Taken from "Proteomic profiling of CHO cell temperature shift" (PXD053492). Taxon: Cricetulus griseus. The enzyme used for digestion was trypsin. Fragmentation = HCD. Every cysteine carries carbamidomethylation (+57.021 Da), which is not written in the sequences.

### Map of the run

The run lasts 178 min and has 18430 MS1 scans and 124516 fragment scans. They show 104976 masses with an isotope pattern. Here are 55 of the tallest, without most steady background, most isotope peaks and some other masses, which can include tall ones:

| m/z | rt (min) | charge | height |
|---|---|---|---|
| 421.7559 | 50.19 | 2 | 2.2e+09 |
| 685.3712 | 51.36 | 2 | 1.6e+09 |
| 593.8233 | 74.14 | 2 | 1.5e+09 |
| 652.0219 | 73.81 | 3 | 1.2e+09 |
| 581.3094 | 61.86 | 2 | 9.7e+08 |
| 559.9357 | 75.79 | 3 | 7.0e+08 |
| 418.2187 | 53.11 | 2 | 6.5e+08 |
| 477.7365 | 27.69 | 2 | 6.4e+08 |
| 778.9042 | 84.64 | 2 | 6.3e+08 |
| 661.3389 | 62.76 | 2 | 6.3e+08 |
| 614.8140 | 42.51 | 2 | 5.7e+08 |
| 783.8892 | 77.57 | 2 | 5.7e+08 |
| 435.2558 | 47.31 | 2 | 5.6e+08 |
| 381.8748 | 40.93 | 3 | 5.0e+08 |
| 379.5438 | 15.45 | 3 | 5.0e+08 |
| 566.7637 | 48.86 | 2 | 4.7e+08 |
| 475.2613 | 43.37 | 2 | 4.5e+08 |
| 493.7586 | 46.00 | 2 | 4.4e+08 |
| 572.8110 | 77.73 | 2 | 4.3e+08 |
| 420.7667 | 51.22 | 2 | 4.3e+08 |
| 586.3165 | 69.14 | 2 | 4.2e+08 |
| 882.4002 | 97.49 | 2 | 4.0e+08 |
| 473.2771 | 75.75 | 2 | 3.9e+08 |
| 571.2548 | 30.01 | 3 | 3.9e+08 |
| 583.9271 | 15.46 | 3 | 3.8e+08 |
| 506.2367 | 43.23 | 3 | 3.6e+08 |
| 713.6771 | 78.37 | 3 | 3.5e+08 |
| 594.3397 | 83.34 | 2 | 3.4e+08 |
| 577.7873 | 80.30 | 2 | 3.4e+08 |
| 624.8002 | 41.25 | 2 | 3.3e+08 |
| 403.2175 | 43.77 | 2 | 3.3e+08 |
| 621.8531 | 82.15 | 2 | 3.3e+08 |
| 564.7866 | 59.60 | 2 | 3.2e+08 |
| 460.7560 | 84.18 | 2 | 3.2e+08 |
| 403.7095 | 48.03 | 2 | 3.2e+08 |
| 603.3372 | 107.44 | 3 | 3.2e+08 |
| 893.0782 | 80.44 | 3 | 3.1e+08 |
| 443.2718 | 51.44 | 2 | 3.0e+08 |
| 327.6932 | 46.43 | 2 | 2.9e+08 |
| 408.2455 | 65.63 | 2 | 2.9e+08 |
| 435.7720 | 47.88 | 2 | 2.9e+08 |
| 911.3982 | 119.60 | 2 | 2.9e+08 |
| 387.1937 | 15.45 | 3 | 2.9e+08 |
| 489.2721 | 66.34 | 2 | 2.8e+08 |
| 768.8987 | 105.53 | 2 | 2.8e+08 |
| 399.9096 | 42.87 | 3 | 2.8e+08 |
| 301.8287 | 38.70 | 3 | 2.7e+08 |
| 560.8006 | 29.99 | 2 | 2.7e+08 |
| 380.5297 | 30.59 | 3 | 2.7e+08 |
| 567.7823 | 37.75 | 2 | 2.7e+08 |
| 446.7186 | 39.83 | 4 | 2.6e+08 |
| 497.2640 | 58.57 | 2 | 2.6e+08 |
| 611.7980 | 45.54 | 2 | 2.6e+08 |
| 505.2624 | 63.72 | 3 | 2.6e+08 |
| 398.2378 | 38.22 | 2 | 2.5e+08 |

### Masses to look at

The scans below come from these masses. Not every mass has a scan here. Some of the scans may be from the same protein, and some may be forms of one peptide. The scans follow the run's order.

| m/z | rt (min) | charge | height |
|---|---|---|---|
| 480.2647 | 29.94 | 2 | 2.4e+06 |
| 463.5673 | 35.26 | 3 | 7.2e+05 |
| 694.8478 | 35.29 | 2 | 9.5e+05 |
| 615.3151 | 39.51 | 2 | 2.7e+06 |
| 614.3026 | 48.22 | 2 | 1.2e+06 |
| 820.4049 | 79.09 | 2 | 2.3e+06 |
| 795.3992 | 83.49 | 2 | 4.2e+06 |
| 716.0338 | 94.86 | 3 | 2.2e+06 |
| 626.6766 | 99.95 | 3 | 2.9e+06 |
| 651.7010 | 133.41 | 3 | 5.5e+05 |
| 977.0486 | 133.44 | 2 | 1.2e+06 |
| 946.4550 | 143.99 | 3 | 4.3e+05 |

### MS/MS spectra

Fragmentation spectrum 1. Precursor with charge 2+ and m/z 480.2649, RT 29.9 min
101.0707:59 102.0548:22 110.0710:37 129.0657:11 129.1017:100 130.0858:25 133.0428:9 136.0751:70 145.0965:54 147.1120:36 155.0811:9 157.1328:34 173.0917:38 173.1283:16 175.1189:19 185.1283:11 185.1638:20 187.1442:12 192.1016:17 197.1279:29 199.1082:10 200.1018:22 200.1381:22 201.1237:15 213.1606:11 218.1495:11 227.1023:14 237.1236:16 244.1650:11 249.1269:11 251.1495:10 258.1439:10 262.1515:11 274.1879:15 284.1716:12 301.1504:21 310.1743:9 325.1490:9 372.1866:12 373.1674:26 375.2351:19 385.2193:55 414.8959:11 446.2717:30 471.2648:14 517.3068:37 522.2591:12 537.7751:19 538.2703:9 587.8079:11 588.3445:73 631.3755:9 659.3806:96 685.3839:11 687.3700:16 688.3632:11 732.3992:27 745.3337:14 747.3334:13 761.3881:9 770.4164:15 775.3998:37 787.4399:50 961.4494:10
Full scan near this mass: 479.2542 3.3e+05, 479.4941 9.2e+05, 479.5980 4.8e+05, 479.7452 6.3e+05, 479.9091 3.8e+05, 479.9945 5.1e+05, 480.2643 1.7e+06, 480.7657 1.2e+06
Fragment annotation: {"y(1)": 175.1189, "y(2)": 262.1515, "y(3)": 375.2351, "y(4)": 446.2717, "y(5)": 517.3068, "y(6)": 588.3445, "y(7)": 659.3806, "y(8)": 787.4399, "b(2)": 173.0917, "b(3)": 301.1504, "b(4)": 372.1866, "y(8)-NH3": 770.4164, "y(8)-H2O^2": 385.2193, "b(2)-H2O": 155.0811, "a(2)": 145.0965, "prec-H2O^2": 471.2648, "imm Q": 101.0707}
Proposed peptide: TAQAAAALSR
Estimated confidence: 0.99

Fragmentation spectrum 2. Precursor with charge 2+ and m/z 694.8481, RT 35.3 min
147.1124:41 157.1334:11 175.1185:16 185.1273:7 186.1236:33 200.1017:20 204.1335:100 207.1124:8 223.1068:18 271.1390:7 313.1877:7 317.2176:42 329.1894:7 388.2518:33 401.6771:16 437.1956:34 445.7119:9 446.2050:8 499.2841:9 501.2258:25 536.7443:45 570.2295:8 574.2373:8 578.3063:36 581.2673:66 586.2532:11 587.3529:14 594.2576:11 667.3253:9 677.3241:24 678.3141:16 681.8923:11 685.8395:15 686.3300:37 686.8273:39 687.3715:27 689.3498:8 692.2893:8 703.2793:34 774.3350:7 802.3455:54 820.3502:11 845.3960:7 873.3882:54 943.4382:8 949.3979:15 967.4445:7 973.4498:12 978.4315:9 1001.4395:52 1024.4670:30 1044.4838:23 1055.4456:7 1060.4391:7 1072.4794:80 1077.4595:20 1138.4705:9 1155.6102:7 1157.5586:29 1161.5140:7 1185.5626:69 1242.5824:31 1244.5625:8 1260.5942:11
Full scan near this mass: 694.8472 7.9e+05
Fragment annotation: {"y(1)": 147.1124, "y(2)": 204.1335, "y(3)": 317.2176, "y(4)": 388.2518, "y(6)": 587.3529, "b(4)": 574.2373, "b(5)": 703.2793, "b(6)": 802.3455, "b(6)^2": 401.6771, "b(7)": 873.3882, "b(7)^2": 437.1956, "b(8)": 1001.4395, "b(8)^2": 501.2258, "b(9)": 1072.4794, "b(9)^2": 536.7443, "b(10)": 1185.5626, "b(11)": 1242.5824, "y(2)-H2O": 186.1236, "y(5)-NH3": 499.2841, "b(9)-NH3": 1055.4456, "a(8)": 973.4498, "a(9)": 1044.4838, "prec-H2O^2": 685.8395, "prec-NH3^2": 686.3300, "int. AL-CO": 157.1334, "int. AL": 185.1273, "int. AQ": 200.1017, "int. AQA": 271.1390, "int. QAL": 313.1877, "prec-NH3^2+i": 686.8273}
Proposed peptide: RQCEEVAQALGK
Estimated confidence: 0.99

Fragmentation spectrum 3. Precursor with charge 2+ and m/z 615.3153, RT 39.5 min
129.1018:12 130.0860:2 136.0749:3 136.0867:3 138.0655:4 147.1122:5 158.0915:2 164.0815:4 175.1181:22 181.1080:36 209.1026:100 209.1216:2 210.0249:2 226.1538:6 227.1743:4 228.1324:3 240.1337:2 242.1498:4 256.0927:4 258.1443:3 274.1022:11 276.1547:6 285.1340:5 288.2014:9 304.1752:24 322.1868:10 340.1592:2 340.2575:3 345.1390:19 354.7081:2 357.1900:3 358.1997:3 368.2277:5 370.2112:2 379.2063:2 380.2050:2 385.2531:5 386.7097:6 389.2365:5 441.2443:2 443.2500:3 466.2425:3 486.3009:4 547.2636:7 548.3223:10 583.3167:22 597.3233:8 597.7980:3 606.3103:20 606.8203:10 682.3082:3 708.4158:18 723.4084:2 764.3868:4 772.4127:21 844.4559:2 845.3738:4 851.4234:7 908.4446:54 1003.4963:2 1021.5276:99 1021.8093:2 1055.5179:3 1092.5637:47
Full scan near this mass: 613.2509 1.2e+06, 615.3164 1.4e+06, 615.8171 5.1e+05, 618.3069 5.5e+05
Fragment annotation: {"y(1)": 175.1181, "y(2)": 288.2014, "y(3)": 385.2531, "y(4)": 548.3223, "y(6)": 764.3868, "y(7)": 851.4234, "y(8)": 908.4446, "y(9)": 1021.5276, "y(10)": 1092.5637, "b(2)": 209.1026, "b(3)": 322.1868, "b(4)": 379.2063, "b(5)": 466.2425, "b(7)": 682.3082, "b(8)": 845.3738, "b(10)": 1055.5179, "y(1)-NH3": 158.0915, "y(3)-NH3": 368.2277, "b(3)-H2O": 304.1752, "a(2)": 181.1080, "prec-H2O^2": 606.3103, "int. LGS-H2O": 240.1337, "int. ALG": 242.1498, "int. LGS": 258.1443, "imm Y": 136.0749}
Proposed peptide: HALGSSEYPIR
Estimated confidence: 0.99

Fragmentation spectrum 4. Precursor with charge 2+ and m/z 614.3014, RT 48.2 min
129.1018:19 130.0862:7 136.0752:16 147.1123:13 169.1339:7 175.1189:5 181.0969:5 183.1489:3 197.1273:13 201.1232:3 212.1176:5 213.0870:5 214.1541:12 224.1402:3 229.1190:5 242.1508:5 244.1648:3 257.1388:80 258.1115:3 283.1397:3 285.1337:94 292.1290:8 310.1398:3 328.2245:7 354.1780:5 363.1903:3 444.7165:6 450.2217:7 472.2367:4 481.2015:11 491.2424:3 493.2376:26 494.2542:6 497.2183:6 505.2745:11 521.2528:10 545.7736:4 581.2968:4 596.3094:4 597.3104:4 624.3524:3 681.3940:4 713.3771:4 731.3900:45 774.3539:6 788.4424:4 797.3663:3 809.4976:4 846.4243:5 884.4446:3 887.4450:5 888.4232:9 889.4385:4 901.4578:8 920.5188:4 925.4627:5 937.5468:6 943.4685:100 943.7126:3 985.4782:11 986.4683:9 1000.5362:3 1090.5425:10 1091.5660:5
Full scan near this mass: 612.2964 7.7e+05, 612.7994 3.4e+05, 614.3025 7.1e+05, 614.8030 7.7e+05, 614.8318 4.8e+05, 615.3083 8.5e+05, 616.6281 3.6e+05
Fragment annotation: {"y(1)": 147.1123, "y(3)": 363.1903, "y(4)": 450.2217, "y(5)": 521.2528, "y(7)": 731.3900, "y(8)": 846.4243, "y(9)": 943.4685, "y(9)^2": 472.2367, "y(10)": 1090.5425, "y(10)^2": 545.7736, "b(2)": 285.1337, "b(4)": 497.2183, "b(6)^2": 354.1780, "y(1)-H2O": 129.1018, "y(1)-NH3": 130.0862, "y(7)-H2O": 713.3771, "y(9)-H2O": 925.4627, "a(2)": 257.1388, "int. PD": 213.0870, "int. PDP": 310.1398}
Proposed peptide: HFPDPIASSEK
Estimated confidence: 0.99

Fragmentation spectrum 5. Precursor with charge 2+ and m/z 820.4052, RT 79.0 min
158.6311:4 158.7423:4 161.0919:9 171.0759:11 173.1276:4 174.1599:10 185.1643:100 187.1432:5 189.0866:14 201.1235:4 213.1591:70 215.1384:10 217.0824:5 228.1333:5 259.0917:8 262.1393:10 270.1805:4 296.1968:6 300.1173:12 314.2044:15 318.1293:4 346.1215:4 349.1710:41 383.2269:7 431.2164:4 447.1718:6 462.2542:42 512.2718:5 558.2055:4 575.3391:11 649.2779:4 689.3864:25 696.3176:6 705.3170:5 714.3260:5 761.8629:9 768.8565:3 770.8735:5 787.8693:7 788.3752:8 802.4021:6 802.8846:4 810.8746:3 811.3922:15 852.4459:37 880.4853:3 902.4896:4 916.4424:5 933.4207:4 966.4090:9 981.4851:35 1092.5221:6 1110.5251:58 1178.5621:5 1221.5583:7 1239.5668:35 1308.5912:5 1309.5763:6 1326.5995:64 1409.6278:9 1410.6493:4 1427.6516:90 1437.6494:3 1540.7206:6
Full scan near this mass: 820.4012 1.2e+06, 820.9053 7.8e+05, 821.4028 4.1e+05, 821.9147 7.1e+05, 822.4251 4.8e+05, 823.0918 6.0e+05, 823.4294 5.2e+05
Fragment annotation: {"y(2)": 262.1393, "y(3)": 349.1710, "y(4)": 462.2542, "y(5)": 575.3391, "y(6)": 689.3864, "y(7)": 852.4459, "y(8)": 981.4851, "y(9)": 1110.5251, "y(10)": 1239.5668, "y(11)": 1326.5995, "y(12)": 1427.6516, "y(12)^2": 714.3260, "y(13)": 1540.7206, "y(13)^2": 770.8735, "b(2)": 213.1591, "b(3)": 314.2044, "b(7)": 788.3752, "b(10)": 1178.5621, "y(9)-H2O": 1092.5221, "y(10)-H2O": 1221.5583, "y(11)-H2O": 1308.5912, "y(11)-NH3": 1309.5763, "y(12)-H2O": 1409.6278, "y(12)-H2O^2": 705.3170, "y(13)-H2O^2": 761.8629, "b(3)-H2O": 296.1968, "b(4)-H2O": 383.2269, "b(5)-H2O": 512.2718, "b(8)-H2O": 933.4207, "a(2)": 185.1643, "prec-H2O^2": 811.3922, "int. TS-CO": 161.0919, "int. TS-H2O": 171.0759, "int. LS-CO": 173.1276, "int. LT-CO": 187.1432, "int. TS": 189.0866, "int. LS": 201.1235, "int. LT": 215.1384, "int. SE": 217.0824, "int. NI": 228.1333, "int. EE": 259.0917, "int. TSE-H2O": 300.1173, "int. TSE": 318.1293, "int. SEE": 346.1215, "int. TSEE": 447.1718}
Proposed peptide: VLTSEEEYNILSDK
Estimated confidence: 0.99

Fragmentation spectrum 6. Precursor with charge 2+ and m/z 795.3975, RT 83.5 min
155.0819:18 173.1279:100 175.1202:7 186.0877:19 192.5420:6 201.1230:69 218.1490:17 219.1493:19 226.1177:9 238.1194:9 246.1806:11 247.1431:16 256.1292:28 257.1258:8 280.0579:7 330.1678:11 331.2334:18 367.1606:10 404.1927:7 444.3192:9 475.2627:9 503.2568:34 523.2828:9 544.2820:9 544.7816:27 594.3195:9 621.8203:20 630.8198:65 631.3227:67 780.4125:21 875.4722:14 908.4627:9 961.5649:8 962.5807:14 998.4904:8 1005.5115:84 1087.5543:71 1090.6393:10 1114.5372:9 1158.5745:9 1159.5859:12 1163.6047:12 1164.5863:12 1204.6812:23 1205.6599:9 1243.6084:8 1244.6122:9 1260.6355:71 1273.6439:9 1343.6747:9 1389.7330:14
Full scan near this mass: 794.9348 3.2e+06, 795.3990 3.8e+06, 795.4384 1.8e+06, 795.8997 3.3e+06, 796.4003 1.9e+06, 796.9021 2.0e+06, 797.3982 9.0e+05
Fragment annotation: {"y(2)": 246.1806, "y(4)": 523.2828, "y(5)": 594.3195, "y(6)": 780.4125, "y(7)": 908.4627, "y(8)": 1005.5115, "y(8)^2": 503.2568, "y(10)": 1163.6047, "y(11)": 1260.6355, "y(11)^2": 630.8198, "b(2)": 201.1230, "b(3)": 330.1678, "y(9)-H2O^2": 544.7816, "y(11)-NH3": 1243.6084, "y(11)-H2O^2": 621.8203, "a(2)": 173.1279, "int. PG": 155.0819, "int. AN": 186.0877, "int. PQ": 226.1177, "int. PGT-H2O": 238.1194, "int. PGT": 256.1292, "y(11)^2+i": 631.3227, "y(11)-NH3+i": 1244.6122}
Proposed peptide: SLEPGTPQWANYVK
Estimated confidence: 0.99

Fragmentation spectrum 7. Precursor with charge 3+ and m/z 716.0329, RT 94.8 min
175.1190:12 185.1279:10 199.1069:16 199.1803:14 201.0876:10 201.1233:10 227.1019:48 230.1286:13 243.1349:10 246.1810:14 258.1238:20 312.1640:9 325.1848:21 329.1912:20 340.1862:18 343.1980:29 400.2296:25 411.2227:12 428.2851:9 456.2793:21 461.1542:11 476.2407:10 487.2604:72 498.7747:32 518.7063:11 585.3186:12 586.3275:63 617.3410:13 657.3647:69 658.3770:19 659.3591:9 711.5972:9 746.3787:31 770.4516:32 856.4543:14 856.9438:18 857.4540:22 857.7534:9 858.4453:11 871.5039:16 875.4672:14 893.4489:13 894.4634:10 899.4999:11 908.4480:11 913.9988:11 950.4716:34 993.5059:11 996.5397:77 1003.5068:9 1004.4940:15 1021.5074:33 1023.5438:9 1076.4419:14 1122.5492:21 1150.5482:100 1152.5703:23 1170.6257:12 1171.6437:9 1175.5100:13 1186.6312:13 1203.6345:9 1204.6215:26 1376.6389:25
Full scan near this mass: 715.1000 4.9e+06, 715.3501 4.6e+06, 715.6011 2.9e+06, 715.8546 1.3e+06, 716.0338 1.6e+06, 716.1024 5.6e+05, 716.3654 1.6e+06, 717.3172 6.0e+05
Fragment annotation: {"y(1)": 175.1190, "y(3)": 329.1912, "y(4)": 400.2296, "y(5)": 487.2604, "y(6)": 586.3275, "y(7)": 657.3647, "y(8)": 770.4516, "y(9)": 899.4999, "y(10)": 996.5397, "y(10)^2": 498.7747, "b(5)": 617.3410, "b(6)": 746.3787, "b(7)": 893.4489, "b(8)": 950.4716, "b(9)": 1021.5074, "b(10)": 1150.5482, "b(12)": 1376.6389, "y(3)-NH3": 312.1640, "b(9)-H2O": 1003.5068, "a(9)": 993.5059, "a(10)": 1122.5492, "int. LA": 185.1279, "int. EP-CO": 199.1069, "int. AE": 201.0876, "int. EP": 227.1019, "int. LE": 243.1349, "int. PEL": 340.1862, "int. PELA": 411.2227}
Proposed peptide: RAFLEEFGAEPELAVSAPGR
Estimated confidence: 0.99

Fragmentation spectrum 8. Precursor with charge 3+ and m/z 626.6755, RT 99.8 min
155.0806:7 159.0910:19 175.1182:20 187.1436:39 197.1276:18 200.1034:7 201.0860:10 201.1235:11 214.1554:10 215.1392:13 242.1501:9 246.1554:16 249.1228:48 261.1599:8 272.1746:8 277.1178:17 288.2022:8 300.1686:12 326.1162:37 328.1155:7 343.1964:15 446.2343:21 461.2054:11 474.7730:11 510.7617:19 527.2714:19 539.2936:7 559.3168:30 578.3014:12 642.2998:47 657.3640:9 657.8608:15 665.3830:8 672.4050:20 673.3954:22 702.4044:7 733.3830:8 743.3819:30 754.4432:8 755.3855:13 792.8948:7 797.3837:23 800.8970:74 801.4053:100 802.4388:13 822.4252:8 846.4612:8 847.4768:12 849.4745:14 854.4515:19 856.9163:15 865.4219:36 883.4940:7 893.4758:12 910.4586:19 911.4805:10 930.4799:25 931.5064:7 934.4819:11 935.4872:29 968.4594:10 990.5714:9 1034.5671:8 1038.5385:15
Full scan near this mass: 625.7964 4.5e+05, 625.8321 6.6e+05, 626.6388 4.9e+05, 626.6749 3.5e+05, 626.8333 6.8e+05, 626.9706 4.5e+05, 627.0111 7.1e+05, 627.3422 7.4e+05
Fragment annotation: {"y(1)": 175.1182, "y(2)": 246.1554, "y(4)": 446.2343, "y(5)": 559.3168, "y(6)": 672.4050, "y(8)": 930.4799, "y(14)^2": 847.4768, "b(4)": 527.2714, "b(7)": 849.4745, "b(8)^2": 474.7730, "b(9)^2": 539.2936, "b(8)-NH3": 931.5064, "imm W": 159.0910}
Proposed peptide: (ac)-AAWRPPKVEELLAEAR
Estimated confidence: 0.99

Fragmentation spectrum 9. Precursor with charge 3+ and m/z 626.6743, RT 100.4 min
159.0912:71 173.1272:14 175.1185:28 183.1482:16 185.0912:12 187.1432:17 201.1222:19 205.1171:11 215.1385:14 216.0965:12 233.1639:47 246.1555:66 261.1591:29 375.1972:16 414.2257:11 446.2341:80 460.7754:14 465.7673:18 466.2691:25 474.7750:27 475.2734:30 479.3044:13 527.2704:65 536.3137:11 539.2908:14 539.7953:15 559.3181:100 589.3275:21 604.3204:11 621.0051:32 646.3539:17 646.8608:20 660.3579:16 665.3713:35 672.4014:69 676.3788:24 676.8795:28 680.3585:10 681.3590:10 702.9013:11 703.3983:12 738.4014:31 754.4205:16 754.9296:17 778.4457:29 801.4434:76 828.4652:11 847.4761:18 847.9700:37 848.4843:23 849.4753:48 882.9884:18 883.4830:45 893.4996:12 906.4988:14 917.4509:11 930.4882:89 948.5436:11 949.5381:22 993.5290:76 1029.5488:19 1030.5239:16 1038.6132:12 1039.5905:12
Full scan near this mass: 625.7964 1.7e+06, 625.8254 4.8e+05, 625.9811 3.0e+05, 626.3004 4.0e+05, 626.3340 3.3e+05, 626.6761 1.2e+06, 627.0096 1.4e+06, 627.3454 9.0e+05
The same precursor as scan 8. Recurring here: that scan's b(9)^2, y(1), y(2), y(4), y(5), y(6), y(8) and y(14)^2.
Fragment annotation: {"y(1)": 175.1185, "y(2)": 246.1555, "y(3)": 375.1972, "y(4)": 446.2341, "y(5)": 559.3181, "y(6)": 672.4014, "y(7)": 801.4434, "y(8)": 930.4882, "y(9)": 1029.5488, "y(12)^2": 676.3788, "y(14)^2": 847.4761, "y(15)^2": 882.9884, "b(2)": 185.0912, "b(4)": 527.2704, "b(7)": 849.4753, "b(8)": 948.5436, "b(8)^2": 474.7750, "b(9)^2": 539.2908, "b(11)^2": 660.3579, "b(8)-H2O^2": 465.7673, "prec-NH3^3": 621.0051, "int. AWR": 414.2257, "int. RPPK": 479.3044, "int. PPKVEE": 680.3585, "imm W": 159.0912, "b(8)^2+i": 475.2734, "b(9)^2+i": 539.7953, "y(12)^2+i": 676.8795}
Proposed peptide: (ac)-AAWRPPKVEELLAEAR
Estimated confidence: 0.99

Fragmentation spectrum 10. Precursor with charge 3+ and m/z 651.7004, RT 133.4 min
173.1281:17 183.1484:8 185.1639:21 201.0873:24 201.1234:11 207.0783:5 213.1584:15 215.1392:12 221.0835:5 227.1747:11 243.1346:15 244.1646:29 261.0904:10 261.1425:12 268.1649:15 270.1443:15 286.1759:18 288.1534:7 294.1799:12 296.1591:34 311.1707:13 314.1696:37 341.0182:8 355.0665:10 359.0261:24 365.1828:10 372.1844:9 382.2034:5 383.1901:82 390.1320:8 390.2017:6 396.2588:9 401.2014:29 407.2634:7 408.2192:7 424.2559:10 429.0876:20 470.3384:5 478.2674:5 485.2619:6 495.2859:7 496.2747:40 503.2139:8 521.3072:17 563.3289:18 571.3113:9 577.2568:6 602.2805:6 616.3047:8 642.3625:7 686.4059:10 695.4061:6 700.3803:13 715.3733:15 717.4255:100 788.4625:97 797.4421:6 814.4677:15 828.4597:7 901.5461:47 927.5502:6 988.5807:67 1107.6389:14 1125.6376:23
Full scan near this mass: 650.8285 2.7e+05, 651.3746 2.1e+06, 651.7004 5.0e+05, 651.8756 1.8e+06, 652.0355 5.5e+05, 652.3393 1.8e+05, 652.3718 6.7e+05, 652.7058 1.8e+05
Fragment annotation: {"y(2)": 244.1646, "y(4)": 470.3384, "y(6)": 686.4059, "y(7)": 814.4677, "y(8)": 927.5502, "y(10)": 1125.6376, "y(10)^2": 563.3289, "b(2)": 213.1584, "b(5)": 602.2805, "b(6)": 715.3733, "b(7)": 828.4597, "y(7)-NH3": 797.4421, "y(10)-H2O": 1107.6389, "a(2)": 185.1639}
Proposed peptide: LVMEELLPTLQTDLLPK
Estimated confidence: 0.99

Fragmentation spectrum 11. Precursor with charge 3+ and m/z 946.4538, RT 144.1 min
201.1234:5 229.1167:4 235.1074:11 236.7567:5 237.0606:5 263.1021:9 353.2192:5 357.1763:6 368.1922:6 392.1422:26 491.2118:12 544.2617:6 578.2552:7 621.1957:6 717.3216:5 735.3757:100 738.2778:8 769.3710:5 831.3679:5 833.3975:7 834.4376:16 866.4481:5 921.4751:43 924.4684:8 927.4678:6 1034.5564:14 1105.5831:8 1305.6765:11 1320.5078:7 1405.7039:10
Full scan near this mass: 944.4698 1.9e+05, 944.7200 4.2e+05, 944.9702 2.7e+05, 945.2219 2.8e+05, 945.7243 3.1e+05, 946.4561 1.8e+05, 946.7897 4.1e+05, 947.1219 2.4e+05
Fragment annotation: {"y(7)": 735.3757, "y(7)^2": 368.1922, "y(8)": 834.4376, "y(9)": 921.4751, "y(10)": 1034.5564, "y(11)": 1105.5831, "y(13)": 1305.6765, "b(2)": 263.1021, "b(3)": 392.1422, "b(4)": 491.2118, "b(6)": 738.2778, "a(2)": 235.1074, "int. LS": 201.1234, "int. EV": 229.1167, "int. VPGV": 353.2192, "int. LDQ": 357.1763}
Proposed peptide: DFEVSCPELDQLVEAALSVPGVYGSR
Estimated confidence: 0.90

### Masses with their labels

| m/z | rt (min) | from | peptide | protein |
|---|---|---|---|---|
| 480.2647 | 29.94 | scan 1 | TAQAAAALSR | Galk1 |
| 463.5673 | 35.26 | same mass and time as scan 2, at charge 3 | RQCEEVAQALGK | Galk1 |
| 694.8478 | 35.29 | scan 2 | RQCEEVAQALGK | Galk1 |
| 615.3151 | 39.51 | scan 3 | HALGSSEYPIR | Galk1 |
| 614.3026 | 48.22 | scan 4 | HFPDPIASSEK | Niban1 |
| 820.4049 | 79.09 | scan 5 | VLTSEEEYNILSDK | Niban1 |
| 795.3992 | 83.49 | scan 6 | SLEPGTPQWANYVK | Galk1 |
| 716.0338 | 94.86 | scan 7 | RAFLEEFGAEPELAVSAPGR | Galk1 |
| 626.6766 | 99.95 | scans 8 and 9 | (ac)-AAWRPPKVEELLAEAR | Galk1 |
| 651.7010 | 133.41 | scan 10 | LVMEELLPTLQTDLLPK | Niban1 |
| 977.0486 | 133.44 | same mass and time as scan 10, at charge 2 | LVMEELLPTLQTDLLPK | Niban1 |
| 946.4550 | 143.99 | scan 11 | DFEVSCPELDQLVEAALSVPGVYGSR | Galk1 |

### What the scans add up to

- Scans 1, 2, 3, 6, 7, 8, 9 and 11: 7 peptides of Galactokinase (Galk1, A0A3L7HBS5). These scans cover residues 2-37, 98-111, 229-239, 241-252, 288-297 and 317-342 of its 392 residues.
- Scans 4, 5 and 10: 3 peptides of Niban apoptosis regulator 1 (Niban1, G3H9S0). These scans cover residues 125-149 and 243-259 of its 930 residues.